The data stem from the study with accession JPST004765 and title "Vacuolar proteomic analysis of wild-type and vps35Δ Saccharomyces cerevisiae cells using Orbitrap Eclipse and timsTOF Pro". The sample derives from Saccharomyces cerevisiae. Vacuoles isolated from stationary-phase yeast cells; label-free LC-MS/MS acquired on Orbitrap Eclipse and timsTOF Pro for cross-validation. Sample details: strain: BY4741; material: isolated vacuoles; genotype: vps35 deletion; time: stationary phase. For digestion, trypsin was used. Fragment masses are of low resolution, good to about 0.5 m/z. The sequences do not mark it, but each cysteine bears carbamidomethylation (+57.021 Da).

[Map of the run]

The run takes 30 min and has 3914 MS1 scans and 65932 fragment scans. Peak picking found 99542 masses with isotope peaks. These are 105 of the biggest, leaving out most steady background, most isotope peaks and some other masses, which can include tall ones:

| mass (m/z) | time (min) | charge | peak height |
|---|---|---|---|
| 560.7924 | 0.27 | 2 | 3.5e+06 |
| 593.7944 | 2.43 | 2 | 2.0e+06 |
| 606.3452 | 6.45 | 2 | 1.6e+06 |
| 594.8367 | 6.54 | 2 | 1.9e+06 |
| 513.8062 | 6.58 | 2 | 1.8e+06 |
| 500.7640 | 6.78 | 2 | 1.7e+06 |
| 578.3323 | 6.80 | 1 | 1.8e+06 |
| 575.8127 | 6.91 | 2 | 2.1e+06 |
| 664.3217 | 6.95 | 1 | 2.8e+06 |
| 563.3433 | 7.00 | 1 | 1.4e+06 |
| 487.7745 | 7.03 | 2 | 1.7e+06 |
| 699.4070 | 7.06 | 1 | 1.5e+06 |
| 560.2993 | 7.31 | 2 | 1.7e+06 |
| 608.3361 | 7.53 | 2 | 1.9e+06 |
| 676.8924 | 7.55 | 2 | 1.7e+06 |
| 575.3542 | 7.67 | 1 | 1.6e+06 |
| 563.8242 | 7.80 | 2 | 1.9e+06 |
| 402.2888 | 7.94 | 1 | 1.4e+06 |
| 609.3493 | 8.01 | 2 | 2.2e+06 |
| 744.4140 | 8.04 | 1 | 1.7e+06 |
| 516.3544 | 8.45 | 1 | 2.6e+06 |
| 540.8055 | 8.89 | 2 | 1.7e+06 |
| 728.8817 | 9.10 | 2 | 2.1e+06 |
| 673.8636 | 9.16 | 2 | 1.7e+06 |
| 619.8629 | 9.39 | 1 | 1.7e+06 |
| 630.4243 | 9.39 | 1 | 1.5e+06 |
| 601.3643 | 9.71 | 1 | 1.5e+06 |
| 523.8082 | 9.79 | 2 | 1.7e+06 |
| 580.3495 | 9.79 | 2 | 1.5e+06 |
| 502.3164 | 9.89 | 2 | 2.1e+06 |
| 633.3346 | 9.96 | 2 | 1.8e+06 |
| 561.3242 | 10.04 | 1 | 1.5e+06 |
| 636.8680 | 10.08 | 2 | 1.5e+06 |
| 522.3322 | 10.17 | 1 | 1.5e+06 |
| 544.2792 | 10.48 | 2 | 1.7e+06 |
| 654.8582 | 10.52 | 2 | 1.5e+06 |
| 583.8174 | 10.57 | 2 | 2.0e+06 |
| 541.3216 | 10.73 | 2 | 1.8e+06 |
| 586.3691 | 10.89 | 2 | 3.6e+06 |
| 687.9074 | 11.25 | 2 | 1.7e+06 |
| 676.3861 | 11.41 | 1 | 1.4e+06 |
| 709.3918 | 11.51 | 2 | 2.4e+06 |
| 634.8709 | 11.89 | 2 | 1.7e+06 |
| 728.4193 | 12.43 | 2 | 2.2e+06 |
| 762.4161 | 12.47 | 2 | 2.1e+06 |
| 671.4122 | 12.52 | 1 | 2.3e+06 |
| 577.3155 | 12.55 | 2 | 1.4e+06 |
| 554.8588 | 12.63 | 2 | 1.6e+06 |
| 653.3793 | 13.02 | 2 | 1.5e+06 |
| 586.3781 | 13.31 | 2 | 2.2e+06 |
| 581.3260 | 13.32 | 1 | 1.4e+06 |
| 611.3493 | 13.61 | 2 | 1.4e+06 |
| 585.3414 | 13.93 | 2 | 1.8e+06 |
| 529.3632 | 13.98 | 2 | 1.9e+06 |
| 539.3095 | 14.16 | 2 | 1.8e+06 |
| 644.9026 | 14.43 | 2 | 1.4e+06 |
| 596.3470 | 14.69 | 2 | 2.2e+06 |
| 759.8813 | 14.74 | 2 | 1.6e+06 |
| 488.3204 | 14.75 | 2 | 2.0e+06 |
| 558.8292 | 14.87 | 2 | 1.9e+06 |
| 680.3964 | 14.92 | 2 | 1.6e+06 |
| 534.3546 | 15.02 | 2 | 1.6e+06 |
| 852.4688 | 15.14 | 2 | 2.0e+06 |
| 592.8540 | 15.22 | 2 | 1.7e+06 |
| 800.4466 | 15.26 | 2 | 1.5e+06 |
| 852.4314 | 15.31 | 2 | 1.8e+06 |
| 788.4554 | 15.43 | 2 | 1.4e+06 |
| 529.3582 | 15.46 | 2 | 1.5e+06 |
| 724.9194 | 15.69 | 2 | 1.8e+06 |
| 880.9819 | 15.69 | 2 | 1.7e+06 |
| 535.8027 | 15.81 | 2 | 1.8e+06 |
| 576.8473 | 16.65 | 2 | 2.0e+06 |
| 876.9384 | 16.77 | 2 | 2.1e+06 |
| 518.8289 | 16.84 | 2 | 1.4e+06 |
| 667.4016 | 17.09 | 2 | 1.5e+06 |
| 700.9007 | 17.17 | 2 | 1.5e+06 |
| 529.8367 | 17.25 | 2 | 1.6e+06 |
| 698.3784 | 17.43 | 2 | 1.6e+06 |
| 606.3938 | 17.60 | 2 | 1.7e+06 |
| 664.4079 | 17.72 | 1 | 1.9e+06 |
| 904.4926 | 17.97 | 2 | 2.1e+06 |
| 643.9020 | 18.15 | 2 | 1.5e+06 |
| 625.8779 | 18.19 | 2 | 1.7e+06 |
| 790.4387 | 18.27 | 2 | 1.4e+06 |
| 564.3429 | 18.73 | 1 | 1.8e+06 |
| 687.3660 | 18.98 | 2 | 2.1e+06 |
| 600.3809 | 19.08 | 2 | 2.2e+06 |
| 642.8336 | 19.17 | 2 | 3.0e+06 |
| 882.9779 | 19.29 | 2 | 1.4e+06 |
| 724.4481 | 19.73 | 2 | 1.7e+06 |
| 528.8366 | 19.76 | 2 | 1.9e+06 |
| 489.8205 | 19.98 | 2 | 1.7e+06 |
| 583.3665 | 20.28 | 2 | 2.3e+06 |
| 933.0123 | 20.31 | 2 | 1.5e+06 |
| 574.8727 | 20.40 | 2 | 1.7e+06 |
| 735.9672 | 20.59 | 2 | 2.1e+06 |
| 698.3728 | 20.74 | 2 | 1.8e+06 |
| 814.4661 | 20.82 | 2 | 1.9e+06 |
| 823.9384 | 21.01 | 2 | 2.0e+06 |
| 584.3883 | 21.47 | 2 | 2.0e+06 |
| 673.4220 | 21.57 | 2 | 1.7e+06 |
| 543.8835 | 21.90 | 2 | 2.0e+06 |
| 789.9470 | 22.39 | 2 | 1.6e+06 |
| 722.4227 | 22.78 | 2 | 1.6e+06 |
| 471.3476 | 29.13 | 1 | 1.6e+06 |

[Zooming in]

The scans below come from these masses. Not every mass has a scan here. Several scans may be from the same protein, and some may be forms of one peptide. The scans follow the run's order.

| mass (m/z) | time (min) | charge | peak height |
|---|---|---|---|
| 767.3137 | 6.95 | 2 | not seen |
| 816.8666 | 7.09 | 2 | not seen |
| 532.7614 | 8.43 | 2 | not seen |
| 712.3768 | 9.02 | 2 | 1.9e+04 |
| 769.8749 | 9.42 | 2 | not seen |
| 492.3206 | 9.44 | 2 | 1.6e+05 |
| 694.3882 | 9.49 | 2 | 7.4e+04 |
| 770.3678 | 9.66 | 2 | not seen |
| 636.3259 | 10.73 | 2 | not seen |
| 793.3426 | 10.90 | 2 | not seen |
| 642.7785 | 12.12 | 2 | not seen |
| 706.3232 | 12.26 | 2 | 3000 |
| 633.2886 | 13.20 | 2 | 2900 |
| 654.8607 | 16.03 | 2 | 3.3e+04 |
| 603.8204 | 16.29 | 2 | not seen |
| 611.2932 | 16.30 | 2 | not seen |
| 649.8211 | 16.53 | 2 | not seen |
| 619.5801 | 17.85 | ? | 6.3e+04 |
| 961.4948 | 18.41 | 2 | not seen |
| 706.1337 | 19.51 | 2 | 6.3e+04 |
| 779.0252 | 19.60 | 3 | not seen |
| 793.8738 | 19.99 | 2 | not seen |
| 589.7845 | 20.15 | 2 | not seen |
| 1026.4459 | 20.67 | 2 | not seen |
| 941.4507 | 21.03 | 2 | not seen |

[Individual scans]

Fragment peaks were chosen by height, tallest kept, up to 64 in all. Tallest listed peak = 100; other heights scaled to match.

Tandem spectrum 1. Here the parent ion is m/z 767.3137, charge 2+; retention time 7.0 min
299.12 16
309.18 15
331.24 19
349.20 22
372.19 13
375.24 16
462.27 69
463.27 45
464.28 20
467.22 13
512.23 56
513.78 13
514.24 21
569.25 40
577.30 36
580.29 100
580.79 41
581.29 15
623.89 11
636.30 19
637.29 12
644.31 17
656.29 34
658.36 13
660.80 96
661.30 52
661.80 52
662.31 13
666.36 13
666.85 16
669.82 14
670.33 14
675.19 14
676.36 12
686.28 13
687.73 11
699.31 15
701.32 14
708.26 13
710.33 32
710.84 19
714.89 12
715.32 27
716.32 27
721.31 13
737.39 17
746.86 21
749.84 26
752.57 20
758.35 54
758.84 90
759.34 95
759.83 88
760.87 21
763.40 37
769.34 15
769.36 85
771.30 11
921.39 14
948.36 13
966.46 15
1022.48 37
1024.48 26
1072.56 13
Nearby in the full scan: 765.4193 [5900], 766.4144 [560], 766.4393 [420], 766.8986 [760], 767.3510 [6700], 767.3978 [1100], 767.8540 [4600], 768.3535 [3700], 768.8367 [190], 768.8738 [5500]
Annotated peaks:
- y4, 462.27
- y5, 577.30
- y6, 676.36
- y7, 763.40
- y10, 1022.48
- b4, 512.23
- b5, 569.25
- b6, 656.29
- b7, 771.30
- b10, 1072.56
- y6-H2O, 658.36
- y3 or b3, 375.24
- y11++ or b11++, 580.29
- precursor-H2O++, 758.35
Top hit: N[Deamidated]VCHGSDSVDSAER
Confidence in the match: less likely, 30%
Not ruled out: another sequence or form - more likely than not, 70%

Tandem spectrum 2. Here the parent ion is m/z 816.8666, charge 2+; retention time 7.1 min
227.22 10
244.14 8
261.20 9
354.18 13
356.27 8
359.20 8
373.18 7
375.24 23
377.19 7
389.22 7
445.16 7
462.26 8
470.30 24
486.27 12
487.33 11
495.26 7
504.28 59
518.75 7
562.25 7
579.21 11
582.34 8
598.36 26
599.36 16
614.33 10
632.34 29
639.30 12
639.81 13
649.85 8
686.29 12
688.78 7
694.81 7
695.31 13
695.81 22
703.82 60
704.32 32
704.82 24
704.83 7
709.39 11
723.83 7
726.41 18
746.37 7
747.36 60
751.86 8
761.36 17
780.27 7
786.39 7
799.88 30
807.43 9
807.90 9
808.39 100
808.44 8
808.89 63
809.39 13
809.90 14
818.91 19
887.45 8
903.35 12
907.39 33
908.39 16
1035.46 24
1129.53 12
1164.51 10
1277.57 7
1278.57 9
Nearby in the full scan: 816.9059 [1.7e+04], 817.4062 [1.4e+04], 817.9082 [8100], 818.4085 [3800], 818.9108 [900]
Annotated peaks:
- y2, 261.20
- y3, 375.24
- y4, 504.28
- y5, 632.34
- y6, 747.36
- y7, 907.39
- y8, 1035.46
- y9++, 582.34
- y10, 1277.57
- y10++, 639.30
- y11++, 703.82
- b2, 227.22
- b3, 356.27
- b4, 470.30
- b5, 598.36
- b6, 726.41
- b9, 1129.53
- y2-NH3, 244.14
- y4-H2O, 486.27
- y5-H2O, 614.33
- y7-H2O++, 445.16
- y11-H2O++, 694.81
- b6-NH3, 709.39
- precursor-H2O++, 807.90
- y7 iso1, 908.39
Top hit: LIENQQCDQENNK
Confidence in the match: almost certain, 99%

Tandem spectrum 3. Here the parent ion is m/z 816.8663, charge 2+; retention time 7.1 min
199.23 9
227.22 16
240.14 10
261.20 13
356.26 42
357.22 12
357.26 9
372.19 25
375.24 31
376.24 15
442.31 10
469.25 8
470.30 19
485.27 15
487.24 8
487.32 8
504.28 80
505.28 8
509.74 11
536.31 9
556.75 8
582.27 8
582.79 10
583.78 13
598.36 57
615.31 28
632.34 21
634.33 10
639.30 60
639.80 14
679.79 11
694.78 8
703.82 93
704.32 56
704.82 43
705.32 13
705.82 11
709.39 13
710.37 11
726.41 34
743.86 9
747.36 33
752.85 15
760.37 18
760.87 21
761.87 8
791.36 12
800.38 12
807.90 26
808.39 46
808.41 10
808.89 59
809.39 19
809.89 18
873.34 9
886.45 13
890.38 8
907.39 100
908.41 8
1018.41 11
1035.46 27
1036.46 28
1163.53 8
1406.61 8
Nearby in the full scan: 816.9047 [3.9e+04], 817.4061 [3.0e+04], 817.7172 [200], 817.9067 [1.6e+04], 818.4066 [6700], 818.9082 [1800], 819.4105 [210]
Same precursor as scan 2 and at about the same time. The peaks in common include that scan's y4, y5, y6, y7, y8, y9++, y10++ and y11++.
Annotated peaks:
- y2, 261.20
- y3, 375.24
- y4, 504.28
- y5, 632.34
- y6, 747.36
- y7, 907.39
- y8, 1035.46
- y9, 1163.53
- y9++, 582.27
- y10++, 639.30
- y11, 1406.61
- y11++, 703.82
- y12++, 760.37
- b2, 227.22
- b3, 356.26
- b4, 470.30
- b5, 598.36
- b6, 726.41
- b7, 886.45
- y4-NH3, 487.32
- y5-NH3, 615.31
- y7-NH3, 890.38
- y8-NH3, 1018.41
- y11-H2O++, 694.78
- b6-NH3, 709.39
- a2, 199.23
- a4, 442.31
- precursor-H2O++, 807.90
- y4 iso1, 505.28
- y7 iso1, 908.41
Top hit: LIENQQCDQENNK
Confidence in the match: almost certain, 99%

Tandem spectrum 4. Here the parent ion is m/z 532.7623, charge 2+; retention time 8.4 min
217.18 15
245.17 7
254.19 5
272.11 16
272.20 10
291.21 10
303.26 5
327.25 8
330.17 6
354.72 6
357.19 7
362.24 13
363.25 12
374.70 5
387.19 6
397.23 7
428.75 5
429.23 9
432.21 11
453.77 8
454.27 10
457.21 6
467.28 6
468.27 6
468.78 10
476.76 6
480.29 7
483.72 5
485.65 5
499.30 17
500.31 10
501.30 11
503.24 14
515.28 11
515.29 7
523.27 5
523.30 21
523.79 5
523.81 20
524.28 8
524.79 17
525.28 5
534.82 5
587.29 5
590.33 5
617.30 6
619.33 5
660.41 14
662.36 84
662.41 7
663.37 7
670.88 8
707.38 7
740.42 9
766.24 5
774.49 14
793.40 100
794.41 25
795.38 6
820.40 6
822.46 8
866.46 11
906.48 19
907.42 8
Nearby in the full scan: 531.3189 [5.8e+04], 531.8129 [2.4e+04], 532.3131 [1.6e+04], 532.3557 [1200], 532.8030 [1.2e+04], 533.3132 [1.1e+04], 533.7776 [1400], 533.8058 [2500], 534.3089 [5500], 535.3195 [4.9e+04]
Annotated peaks:
- y3, 291.21
- y4, 362.24
- y5, 499.30
- y6, 662.36
- y7, 793.40
- y7++, 397.23
- y8, 906.48
- y8++, 453.77
- b3, 272.11
- b7, 774.49
- y2-NH3, 217.18
- b3-H2O, 254.19
- precursor-H2O++, 523.81
- y7 iso1, 794.41
- y8 iso1, 907.42
Top hit: GTLMYHAGSK
Confidence in the match: almost certain, 99%

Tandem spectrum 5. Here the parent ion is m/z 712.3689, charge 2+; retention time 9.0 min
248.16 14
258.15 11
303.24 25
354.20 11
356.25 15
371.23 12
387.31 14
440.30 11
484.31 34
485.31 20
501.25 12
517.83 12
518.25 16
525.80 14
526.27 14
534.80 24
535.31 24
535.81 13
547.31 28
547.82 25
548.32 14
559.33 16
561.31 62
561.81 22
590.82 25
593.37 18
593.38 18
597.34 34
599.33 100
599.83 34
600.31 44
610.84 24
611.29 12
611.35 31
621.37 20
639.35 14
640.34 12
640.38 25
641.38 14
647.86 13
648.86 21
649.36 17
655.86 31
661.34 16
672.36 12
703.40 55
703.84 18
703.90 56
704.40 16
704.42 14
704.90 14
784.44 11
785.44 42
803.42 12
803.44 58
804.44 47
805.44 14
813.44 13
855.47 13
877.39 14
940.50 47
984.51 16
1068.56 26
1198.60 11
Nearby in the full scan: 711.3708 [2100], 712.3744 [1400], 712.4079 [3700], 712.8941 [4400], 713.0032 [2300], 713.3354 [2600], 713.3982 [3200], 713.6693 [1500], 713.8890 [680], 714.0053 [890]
Annotated peaks:
- y3, 303.24
- y4, 440.30
- y6, 640.38
- y7, 803.44
- y8, 940.50
- y9, 1068.56
- y9++, 534.80
- y10++, 599.33
- y11++, 655.86
- b3, 356.25
- b4, 484.31
- b5, 621.37
- b6, 784.44
- b7, 855.47
- b8, 984.51
- b9++, 561.31
- a5, 593.38
- precursor-H2O++, 703.40
- y6 iso1, 641.38
Top hit: LLEQHYAEHVGK
Confidence in the match: almost certain, 99%

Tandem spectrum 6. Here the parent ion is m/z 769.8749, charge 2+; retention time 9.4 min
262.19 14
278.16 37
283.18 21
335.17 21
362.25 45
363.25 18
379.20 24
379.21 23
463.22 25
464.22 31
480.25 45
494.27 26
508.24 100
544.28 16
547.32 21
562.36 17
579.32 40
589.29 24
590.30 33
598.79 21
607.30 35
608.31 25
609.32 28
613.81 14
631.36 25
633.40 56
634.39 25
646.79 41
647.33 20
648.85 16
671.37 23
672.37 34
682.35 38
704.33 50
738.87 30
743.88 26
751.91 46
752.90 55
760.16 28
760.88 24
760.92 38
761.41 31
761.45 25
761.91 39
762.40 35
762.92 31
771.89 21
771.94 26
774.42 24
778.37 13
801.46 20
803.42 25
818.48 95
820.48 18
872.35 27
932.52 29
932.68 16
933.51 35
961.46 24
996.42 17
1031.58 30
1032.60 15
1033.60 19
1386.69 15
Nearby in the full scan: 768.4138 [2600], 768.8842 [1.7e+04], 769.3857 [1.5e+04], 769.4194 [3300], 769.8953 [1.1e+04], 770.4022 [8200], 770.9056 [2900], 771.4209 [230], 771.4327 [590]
Annotated peaks:
- y3, 362.25
- y5, 562.36
- y6, 633.40
- y7, 761.41
- y8, 818.48
- y9, 932.52
- y10, 1031.58
- y12++, 631.36
- b2, 278.16
- b3, 379.20
- b4, 508.24
- b5, 607.30
- b7, 778.37
- y5-H2O, 544.28
- y8-NH3, 801.46
- b5-H2O, 589.29
- b5-NH3, 590.30
- b6-NH3, 704.33
- a4, 480.25
- a5, 579.32
- precursor-H2O++, 760.92
- y6 iso1, 634.39
- y10 iso1, 1032.60
Top hit: YNTEVNGQASITNK
Confidence in the match: almost certain, 99%

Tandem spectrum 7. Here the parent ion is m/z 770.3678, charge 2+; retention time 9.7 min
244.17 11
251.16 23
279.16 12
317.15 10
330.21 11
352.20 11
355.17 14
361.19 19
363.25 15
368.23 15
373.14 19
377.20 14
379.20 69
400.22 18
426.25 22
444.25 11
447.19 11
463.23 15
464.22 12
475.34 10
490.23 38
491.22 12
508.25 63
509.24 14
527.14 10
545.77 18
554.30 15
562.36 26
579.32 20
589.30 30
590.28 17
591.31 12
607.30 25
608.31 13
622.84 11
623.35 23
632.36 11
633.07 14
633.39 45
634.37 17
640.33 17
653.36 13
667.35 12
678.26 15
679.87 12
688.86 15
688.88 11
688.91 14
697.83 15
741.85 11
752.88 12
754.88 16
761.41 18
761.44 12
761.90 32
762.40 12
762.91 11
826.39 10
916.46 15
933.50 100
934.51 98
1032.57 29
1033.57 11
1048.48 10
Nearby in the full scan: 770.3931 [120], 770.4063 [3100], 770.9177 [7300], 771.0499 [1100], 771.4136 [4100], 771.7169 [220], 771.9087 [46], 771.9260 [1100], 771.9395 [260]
Compared with scan 6, the neutral mass is about 0.99 Da heavier. Shared peaks include scan 6's b3, b4, b5, y5 and y6.
Annotated peaks:
- y4, 475.34
- y5, 562.36
- y6, 633.39
- y9, 933.50
- y10, 1032.57
- y13++, 688.86
- b3, 379.20
- b4, 508.25
- b5, 607.30
- y2-NH3, 244.17
- y9-NH3, 916.46
- b3-H2O, 361.19
- b4-H2O, 490.23
- b5-H2O, 589.30
- b10-NH3, 1048.48
- a5, 579.32
- b4 iso1, 509.24
- b5 iso1, 608.31
- y6 iso1, 634.37
- y10 iso1, 1033.57
Top hit: YNTEVN[Deamidated]GQASITNK
Confidence in the match: highly likely, 90%
Not ruled out: YNTEVNGQ[Deamidated]ASITNK - less likely, 5%
Positional isomers that this scan does not fully resolve.

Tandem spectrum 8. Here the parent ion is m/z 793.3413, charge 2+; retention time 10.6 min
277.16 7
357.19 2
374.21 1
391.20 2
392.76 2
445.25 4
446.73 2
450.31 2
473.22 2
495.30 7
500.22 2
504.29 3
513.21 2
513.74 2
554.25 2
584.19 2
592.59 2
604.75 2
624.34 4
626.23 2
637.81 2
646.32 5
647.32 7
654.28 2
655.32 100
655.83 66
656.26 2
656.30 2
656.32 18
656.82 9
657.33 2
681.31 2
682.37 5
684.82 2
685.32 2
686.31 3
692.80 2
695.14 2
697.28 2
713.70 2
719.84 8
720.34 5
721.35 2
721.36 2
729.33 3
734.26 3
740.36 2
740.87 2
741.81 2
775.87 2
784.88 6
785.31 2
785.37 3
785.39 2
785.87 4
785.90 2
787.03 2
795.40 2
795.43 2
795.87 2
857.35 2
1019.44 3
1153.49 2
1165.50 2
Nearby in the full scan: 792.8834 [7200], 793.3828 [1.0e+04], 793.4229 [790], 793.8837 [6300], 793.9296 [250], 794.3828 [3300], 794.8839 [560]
Annotated peaks:
- y5, 495.30
- y6, 624.34
- y13++, 655.32
- y14++, 719.84
- b2, 277.16
- b4, 445.25
- b6, 646.32
- a5, 504.29
Top hit: FEPASNNSDEFGSGK
Confidence in the match: almost certain, 99%

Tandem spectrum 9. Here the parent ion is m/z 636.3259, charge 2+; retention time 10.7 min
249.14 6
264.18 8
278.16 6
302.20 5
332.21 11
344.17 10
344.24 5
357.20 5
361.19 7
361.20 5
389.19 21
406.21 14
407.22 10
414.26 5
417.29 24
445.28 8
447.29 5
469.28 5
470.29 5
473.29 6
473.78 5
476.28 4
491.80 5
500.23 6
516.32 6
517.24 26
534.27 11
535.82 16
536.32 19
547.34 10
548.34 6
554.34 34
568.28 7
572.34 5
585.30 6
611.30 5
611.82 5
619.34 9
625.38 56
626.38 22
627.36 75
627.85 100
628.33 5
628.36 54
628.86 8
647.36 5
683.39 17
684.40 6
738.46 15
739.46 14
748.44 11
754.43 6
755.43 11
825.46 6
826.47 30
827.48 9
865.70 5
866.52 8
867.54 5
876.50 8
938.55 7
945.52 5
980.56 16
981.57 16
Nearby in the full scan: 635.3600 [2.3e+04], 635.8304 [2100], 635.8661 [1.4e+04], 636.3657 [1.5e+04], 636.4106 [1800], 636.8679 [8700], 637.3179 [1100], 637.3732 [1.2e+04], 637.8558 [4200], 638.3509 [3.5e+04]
Annotated peaks:
- y3, 417.29
- y4, 554.34
- y5, 625.38
- y6, 738.46
- y7, 866.52
- y8, 980.56
- y9++, 572.34
- b3, 406.21
- b4, 534.27
- b5, 647.36
- y4-H2O, 536.32
- b3-NH3, 389.19
- b4-H2O, 516.32
- b4-NH3, 517.24
- a2, 264.18
- a5, 619.34
- precursor-H2O++, 627.36
- y5 iso1, 626.38
- y7 iso1, 867.54
Top hit: QYNQLAHELR
Confidence in the match: almost certain, 99%

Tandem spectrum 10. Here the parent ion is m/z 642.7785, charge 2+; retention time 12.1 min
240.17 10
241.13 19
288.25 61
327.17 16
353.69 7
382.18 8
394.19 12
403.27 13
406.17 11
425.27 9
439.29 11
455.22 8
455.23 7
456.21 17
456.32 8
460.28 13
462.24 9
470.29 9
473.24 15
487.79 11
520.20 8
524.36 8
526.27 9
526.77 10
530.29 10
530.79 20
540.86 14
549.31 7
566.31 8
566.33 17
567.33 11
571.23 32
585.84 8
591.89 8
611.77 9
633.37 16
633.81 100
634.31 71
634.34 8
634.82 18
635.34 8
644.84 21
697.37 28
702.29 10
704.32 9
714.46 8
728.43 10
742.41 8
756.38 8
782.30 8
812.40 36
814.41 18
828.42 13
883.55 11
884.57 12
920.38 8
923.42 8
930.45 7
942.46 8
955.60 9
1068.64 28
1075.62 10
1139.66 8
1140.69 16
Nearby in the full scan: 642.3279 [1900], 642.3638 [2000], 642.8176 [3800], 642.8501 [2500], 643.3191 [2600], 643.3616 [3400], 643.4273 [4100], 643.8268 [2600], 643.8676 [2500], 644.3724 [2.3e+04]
Annotated peaks:
- y2, 288.25
- y3, 403.27
- y4, 566.33
- y5, 697.37
- y6, 812.40
- b4, 473.24
- y4-NH3, 549.31
- y7-H2O, 923.42
- b3-NH3, 327.17
- b4-H2O, 455.22
- b4-NH3, 456.21
- b5-NH3, 571.23
- b6-NH3, 702.29
- precursor-H2O++, 633.81
Top hit: QSQEDMYDLR
Confidence in the match: almost certain, 99%

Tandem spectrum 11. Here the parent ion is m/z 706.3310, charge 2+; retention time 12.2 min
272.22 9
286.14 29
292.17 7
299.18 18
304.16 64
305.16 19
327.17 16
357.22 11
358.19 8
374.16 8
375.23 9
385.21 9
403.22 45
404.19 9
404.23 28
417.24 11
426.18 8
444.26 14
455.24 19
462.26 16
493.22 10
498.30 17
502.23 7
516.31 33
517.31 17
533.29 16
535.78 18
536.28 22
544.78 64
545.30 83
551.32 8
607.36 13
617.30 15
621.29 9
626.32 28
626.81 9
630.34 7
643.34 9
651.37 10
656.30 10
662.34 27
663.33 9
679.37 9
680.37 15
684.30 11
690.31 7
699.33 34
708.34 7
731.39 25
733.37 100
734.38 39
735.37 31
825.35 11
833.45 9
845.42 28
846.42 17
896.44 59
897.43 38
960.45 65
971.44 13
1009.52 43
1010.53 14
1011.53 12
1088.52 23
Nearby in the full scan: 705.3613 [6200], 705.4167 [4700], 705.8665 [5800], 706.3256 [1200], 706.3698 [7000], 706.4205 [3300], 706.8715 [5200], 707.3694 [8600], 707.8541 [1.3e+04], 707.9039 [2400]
Annotated peaks:
- y4, 462.26
- y5, 533.29
- y6, 662.34
- y7, 733.37
- y8, 896.44
- y9, 1009.52
- b3, 304.16
- b4, 403.22
- b5, 516.31
- b6, 679.37
- y3-NH3, 374.16
- y4-H2O, 444.26
- b3-H2O, 286.14
- b4-H2O, 385.21
- b5-H2O, 498.30
- a4, 375.23
- a6, 651.37
- b4 iso1, 404.19
- y6 iso1, 663.33
- y7 iso1, 734.38
- y8 iso1, 897.43
- y9 iso1, 1010.53
Top hit: SSEVLYAEAADEK
Confidence in the match: almost certain, 99%

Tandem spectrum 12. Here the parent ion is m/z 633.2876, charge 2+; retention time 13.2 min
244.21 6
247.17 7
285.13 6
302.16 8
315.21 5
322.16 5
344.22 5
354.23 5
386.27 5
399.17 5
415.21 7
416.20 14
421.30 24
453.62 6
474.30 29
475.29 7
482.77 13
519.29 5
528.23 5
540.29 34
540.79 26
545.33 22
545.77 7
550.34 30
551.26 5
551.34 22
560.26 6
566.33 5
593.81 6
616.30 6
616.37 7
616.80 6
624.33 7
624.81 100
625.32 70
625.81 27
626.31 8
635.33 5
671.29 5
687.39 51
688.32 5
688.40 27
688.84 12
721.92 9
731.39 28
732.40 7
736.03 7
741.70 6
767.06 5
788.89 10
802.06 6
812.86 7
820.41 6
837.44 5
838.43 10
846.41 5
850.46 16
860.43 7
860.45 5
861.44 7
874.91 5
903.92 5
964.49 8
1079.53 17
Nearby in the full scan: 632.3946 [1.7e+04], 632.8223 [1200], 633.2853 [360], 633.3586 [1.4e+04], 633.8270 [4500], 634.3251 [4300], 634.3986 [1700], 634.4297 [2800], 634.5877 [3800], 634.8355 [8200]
Annotated peaks:
- y3, 421.30
- y4, 550.34
- y5, 687.39
- y5++, 344.22
- y6, 850.46
- y7, 964.49
- y7++, 482.77
- y8, 1079.53
- y8++, 540.29
- b2, 302.16
- b3, 416.20
- b3-NH3, 399.17
- precursor-H2O++, 624.33
Top hit: WDNYHEFVR
Confidence in the match: almost certain, 99%

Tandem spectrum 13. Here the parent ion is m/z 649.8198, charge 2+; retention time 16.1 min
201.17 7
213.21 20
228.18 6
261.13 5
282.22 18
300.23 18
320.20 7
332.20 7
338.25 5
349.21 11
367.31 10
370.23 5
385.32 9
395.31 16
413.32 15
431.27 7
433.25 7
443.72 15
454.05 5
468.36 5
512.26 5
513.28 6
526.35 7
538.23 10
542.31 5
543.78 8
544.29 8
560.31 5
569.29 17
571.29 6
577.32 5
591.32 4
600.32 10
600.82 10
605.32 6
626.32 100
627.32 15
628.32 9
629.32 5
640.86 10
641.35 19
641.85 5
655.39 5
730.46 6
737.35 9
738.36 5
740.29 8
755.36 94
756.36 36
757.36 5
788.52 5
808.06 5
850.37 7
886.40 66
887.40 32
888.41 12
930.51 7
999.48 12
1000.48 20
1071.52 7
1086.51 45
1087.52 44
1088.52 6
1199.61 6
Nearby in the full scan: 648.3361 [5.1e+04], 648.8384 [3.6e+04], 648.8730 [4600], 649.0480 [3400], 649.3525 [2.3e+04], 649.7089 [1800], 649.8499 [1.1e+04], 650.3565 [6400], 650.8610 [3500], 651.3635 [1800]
Annotated peaks:
- y3, 349.21
- y4, 512.26
- y5, 569.29
- y6, 626.32
- y7, 755.36
- y8, 886.40
- y8++, 443.72
- y9, 999.48
- y10, 1086.51
- y10++, 543.78
- y11, 1199.61
- y11++, 600.32
- b2, 213.21
- b3, 300.23
- b4, 413.32
- b5, 544.29
- b7, 730.46
- y3-NH3, 332.20
- y7-H2O, 737.35
- y11-H2O++, 591.32
- b3-H2O, 282.22
- b4-H2O, 395.31
- b5-H2O, 526.35
- b6-H2O, 655.39
- a4, 385.32
- precursor-H2O++, 640.86
- y6 iso1, 627.32
- y7 iso1, 756.36
- y8 iso1, 887.40
Top hit: VLSLMEGGYSDK
Confidence in the match: almost certain, 99%

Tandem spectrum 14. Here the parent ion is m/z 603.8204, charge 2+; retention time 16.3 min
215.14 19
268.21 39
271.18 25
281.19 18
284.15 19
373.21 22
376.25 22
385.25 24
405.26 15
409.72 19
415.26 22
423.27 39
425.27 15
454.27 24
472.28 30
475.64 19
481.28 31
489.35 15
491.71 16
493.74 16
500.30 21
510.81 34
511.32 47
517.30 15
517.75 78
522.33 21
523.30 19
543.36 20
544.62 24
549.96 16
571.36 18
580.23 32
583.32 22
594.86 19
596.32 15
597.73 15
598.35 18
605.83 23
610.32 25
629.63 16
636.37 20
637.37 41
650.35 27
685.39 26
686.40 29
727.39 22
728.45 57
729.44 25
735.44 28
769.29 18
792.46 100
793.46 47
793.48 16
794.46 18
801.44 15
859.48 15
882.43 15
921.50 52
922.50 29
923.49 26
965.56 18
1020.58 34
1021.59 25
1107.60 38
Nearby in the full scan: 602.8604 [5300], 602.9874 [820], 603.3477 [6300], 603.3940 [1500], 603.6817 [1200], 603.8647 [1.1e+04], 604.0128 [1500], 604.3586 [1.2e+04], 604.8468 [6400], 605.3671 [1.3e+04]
Annotated peaks:
- y3, 423.27
- y4, 522.33
- y5, 636.37
- y6, 735.44
- y7, 792.46
- y8, 921.50
- y9, 1020.58
- y9++, 510.81
- y10, 1107.60
- b4, 415.26
- b5, 472.28
- b6, 571.36
- b7, 685.39
- y3-H2O, 405.26
- b3-H2O, 268.21
- b5-H2O, 454.27
- a6, 543.36
- precursor-H2O++, 594.86
- y7 iso1, 793.46
- y8 iso1, 922.50
- y9 iso1, 1021.59
Top hit: VSVEGVNVEKF
Confidence in the match: almost certain, 99%

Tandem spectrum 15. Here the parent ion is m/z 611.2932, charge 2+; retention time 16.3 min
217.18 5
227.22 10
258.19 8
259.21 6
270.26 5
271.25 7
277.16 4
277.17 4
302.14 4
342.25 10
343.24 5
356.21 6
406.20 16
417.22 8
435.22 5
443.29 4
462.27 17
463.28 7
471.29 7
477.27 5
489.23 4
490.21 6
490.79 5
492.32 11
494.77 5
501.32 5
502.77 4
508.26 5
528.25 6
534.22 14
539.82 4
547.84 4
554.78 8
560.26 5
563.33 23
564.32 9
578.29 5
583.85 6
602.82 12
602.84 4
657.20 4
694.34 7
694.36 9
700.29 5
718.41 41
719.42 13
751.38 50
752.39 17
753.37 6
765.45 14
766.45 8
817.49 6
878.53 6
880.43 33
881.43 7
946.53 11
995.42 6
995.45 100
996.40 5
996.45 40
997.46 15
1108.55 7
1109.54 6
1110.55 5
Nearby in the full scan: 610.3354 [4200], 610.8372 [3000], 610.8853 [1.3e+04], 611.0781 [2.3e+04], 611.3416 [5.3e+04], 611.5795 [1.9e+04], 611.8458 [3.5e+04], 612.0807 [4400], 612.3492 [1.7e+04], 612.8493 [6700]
Annotated peaks:
- y3, 462.27
- y4, 563.33
- y5, 694.36
- y6, 751.38
- y7, 880.43
- y8, 995.45
- y9, 1108.55
- y9++, 554.78
- b2, 227.22
- b3, 342.25
- b4, 471.29
- b5, 528.25
- b8, 946.53
- y2-H2O, 258.19
- a4, 443.29
- y3 iso1, 463.28
- y4 iso1, 564.32
- y6 iso1, 752.39
- y7 iso1, 881.43
- y8 iso1, 996.40
- y9 iso1, 1109.54
Top hit: LLDEGMTWEK
Confidence in the match: almost certain, 99%

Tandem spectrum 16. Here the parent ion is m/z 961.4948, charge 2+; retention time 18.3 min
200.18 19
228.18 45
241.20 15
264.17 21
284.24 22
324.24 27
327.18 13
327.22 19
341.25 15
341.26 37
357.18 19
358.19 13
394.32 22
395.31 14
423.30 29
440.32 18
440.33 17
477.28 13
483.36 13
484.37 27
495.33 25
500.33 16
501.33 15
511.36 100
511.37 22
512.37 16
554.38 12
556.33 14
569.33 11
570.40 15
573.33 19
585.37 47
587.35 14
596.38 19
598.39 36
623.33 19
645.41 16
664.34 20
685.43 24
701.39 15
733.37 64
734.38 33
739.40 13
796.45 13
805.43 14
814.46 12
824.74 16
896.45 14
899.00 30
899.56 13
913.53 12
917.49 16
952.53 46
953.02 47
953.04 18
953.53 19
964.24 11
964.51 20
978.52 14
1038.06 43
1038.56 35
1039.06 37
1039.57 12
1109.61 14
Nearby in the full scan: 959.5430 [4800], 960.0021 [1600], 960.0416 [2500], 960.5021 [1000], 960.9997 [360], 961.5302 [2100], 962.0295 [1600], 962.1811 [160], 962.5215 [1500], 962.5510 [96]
Compared with scan 11, the neutral mass is about 510.33 Da heavier. Recurring here: that scan's y7 and y8. Shifted by that mass: scan 11's b3 to 814.46 (b8 here), b4 to 913.53 (b9 here).
Annotated peaks:
- y7, 733.37
- y8, 896.45
- b2, 228.18
- b3, 341.26
- b4, 440.32
- b5, 511.36
- b6, 598.39
- b7, 685.43
- b8, 814.46
- b9, 913.53
- b3-NH3, 324.24
- b4-NH3, 423.30
- b8-H2O, 796.45
- a2, 200.18
- a5, 483.36
- a6, 570.40
- precursor-H2O++, 952.53
- y7 iso1, 734.38
Top hit: QVLVASSEVLYAEAADEK
Confidence in the match: almost certain, 98%

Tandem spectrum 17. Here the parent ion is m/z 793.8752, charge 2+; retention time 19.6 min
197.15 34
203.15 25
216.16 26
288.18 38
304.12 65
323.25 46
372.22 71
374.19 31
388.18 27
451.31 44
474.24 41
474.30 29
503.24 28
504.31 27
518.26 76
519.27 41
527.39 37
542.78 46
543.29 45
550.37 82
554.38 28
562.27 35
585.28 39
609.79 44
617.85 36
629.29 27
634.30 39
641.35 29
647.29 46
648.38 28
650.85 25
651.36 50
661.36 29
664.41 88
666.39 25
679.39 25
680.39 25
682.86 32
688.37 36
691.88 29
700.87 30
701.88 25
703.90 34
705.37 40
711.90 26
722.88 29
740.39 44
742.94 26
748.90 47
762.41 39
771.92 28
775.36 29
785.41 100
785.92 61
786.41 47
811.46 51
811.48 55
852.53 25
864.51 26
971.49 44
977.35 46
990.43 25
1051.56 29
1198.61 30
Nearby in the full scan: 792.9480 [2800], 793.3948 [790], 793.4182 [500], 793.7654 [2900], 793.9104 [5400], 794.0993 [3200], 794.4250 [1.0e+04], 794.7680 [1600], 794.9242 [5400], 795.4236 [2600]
Annotated peaks:
- y3, 451.31
- y4, 550.37
- y5, 664.41
- y6, 811.48
- y9, 1198.61
- y11++, 700.87
- b2, 288.18
- b4, 518.26
- b5, 647.29
- y8-H2O, 1051.56
- y10-H2O++, 641.35
- y11-H2O++, 691.88
- b5-H2O, 629.29
Top hit: WTTEEEFNVLYR
Confidence in the match: almost certain, 99%

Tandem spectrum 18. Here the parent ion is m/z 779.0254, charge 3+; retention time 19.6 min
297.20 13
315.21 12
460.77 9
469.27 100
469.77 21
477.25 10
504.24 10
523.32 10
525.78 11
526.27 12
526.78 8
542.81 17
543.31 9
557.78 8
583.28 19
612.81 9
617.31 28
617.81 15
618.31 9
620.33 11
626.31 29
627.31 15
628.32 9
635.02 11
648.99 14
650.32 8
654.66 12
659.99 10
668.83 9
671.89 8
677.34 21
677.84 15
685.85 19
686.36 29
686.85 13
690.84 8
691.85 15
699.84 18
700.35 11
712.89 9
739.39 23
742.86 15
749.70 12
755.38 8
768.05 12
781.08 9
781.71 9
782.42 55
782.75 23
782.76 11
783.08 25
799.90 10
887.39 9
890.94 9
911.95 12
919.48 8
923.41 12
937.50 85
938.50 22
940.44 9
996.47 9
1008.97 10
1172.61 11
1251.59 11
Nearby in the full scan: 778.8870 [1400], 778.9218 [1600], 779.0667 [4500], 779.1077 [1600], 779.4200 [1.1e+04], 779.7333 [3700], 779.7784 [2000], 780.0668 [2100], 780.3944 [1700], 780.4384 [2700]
Annotated peaks:
- y5, 523.32
- y7, 739.39
- y9, 937.50
- y10++, 542.81
- b9++, 525.78
- b11, 1251.59
- b11++, 626.31
- b8++ or y9++, 469.27
- b12++ or y13++, 699.84
- y9-H2O or b8-H2O, 919.48
- y9 iso1, 938.50
Top hit: VGYFSMHDINSFPTESGFATK
Confidence in the match: highly likely, 90%

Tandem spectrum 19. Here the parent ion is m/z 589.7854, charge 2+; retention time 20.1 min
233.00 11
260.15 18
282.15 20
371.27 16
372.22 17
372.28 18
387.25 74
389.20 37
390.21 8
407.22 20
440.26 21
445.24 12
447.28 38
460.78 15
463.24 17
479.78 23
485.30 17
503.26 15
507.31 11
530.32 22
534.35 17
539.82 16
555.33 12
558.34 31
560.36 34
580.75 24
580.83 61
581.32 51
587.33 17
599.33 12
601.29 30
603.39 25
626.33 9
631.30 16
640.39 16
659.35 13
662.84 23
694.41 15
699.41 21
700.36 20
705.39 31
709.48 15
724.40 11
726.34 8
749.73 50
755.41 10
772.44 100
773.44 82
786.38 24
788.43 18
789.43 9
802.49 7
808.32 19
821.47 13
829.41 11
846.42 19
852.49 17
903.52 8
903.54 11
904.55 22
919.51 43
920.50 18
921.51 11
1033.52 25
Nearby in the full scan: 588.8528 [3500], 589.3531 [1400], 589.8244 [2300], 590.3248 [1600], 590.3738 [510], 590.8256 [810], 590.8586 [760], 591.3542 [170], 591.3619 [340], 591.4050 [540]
Annotated peaks:
- y3, 447.28
- y4, 560.36
- y6, 772.44
- y7, 919.51
- b2, 260.15
- b3, 407.22
- b7, 846.42
- y6-NH3, 755.41
- y8-NH3, 1033.52
- b3-H2O, 389.20
- b5-H2O, 601.29
- b7-NH3, 829.41
- precursor-H2O++, 580.83
- y7 iso1, 920.50
Top hit: QMFPDINWK
Confidence in the match: almost certain, 98%

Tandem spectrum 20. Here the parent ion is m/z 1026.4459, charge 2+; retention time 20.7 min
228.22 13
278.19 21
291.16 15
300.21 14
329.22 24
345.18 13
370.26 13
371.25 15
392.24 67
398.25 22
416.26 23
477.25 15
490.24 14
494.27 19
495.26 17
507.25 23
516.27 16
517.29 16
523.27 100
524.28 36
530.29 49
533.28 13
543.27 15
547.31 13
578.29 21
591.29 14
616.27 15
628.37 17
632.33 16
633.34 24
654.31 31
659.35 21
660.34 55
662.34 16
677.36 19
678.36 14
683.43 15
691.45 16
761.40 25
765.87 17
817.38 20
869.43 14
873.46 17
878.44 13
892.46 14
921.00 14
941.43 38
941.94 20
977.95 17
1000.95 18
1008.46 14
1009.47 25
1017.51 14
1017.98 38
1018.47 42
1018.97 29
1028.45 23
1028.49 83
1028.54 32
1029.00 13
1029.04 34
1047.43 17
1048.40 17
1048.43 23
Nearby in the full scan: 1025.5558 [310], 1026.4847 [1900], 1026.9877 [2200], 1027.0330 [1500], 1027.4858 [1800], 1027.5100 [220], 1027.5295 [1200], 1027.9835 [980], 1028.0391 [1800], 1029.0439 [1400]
Annotated peaks:
- y2, 278.19
- y3, 392.24
- y4, 523.27
- y5, 654.31
- y6, 817.38
- y8, 1047.43
- y16++, 941.43
- b3, 228.22
- b4, 329.22
- b5, 416.26
- b6, 530.29
- b7, 677.36
- b9, 892.46
- b5-H2O, 398.25
- b7-H2O, 659.35
- b7-NH3, 660.34
- b8-NH3, 761.40
- precursor-H2O++, 1017.51
- y4 iso1, 524.28
Top hit: VAGTSNFTNLDDYMMNMK
Confidence in the match: almost certain, 99%

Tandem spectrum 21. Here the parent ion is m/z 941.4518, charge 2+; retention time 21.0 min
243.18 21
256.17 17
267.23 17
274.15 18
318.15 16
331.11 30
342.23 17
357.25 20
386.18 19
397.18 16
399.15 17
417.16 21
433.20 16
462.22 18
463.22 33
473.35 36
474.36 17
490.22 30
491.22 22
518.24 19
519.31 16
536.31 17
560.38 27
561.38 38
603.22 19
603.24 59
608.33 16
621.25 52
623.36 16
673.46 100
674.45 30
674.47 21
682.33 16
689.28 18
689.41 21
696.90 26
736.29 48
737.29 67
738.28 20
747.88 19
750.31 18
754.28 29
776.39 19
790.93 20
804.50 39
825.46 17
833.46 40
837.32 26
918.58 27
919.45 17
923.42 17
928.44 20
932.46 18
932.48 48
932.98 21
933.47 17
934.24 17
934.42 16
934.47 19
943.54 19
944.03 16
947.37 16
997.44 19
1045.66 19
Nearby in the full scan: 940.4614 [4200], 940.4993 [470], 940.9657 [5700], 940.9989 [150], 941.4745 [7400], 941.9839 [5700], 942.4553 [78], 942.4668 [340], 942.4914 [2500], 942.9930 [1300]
Annotated peaks:
- y4, 473.35
- y5, 560.38
- y6, 673.46
- y7, 804.50
- y9, 1045.66
- y12++, 696.90
- y15++, 833.46
- b5, 490.22
- b6, 621.25
- b7, 736.29
- b8, 837.32
- y2-NH3, 243.18
- y3-NH3, 342.23
- b6-H2O, 603.24
- b9-H2O, 947.37
- a5, 462.22
- precursor-H2O++, 932.48
- y6 iso1, 674.45
Top hit: TDSGEMDTQLMLSNVIK
Confidence in the match: almost certain, 98%

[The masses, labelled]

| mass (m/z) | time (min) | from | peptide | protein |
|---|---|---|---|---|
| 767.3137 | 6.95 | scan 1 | N[Deamidated]VCHGSDSVDSAER (only a guess) | YNK1, if the peptide is right |
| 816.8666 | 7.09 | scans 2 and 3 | LIENQQCDQENNK | CPR6 |
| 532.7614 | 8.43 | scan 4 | GTLMYHAGSK | YOR389W (or a close relative) |
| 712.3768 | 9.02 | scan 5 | LLEQHYAEHVGK | YNK1 |
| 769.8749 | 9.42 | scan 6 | YNTEVNGQASITNK | TFC4 |
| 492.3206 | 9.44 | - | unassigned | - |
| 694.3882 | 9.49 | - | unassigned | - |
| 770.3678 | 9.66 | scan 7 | YNTEVN[Deamidated]GQASITNK (site uncertain) | TFC4 |
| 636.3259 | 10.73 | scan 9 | QYNQLAHELR | HSK3 |
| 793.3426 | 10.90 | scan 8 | FEPASNNSDEFGSGK | YOR389W |
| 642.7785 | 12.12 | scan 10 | QSQEDMYDLR | BRO1 |
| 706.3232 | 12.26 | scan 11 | SSEVLYAEAADEK | CPR6 |
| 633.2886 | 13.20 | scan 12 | WDNYHEFVR | YOR389W (or a close relative) |
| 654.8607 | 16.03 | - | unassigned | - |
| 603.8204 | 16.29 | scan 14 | VSVEGVNVEKF | RPL6A (or a close relative) |
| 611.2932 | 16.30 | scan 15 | LLDEGMTWEK | YOR389W (or a close relative) |
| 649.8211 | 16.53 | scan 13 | VLSLMEGGYSDK | HOS3 |
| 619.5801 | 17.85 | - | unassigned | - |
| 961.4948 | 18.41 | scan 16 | QVLVASSEVLYAEAADEK | CPR6 |
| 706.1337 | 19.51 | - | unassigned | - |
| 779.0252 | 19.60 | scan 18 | VGYFSMHDINSFPTESGFATK | HOS3 |
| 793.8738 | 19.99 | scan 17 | WTTEEEFNVLYR | HOS3 |
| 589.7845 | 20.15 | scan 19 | QMFPDINWK | TFC4 |
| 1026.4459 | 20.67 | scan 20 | VAGTSNFTNLDDYMMNMK | YPR003C |
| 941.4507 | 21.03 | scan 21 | TDSGEMDTQLMLSNVIK | YOR389W (or a close relative) |

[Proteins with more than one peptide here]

- Scans 2, 3, 11 and 16: 3 peptides of Peptidyl-prolyl cis-trans isomerase CPR6 (CPR6, P53691). These scans cover residues 150-162 and 288-305 of its 371 residues.
- Scans 4, 8, 12, 15 and 21: 5 peptides of Uncharacterized protein YOR389W (YOR389W, Q08912). These scans cover residues 54-62, 102-111, 199-215, 379-388 and 459-473 of its 624 residues. 4 of the peptides could also come from a close relative.
- Scans 6, 7 and 19: 2 peptides of Transcription factor tau 131 kDa subunit (TFC4, P33339). These scans cover residues 336-344 and 851-864 of its 1025 residues.
- Scans 13, 17 and 18: 3 peptides of Histone deacetylase HOS3 (HOS3, Q02959). These scans cover residues 274-294, 320-331 and 410-421 of its 697 residues.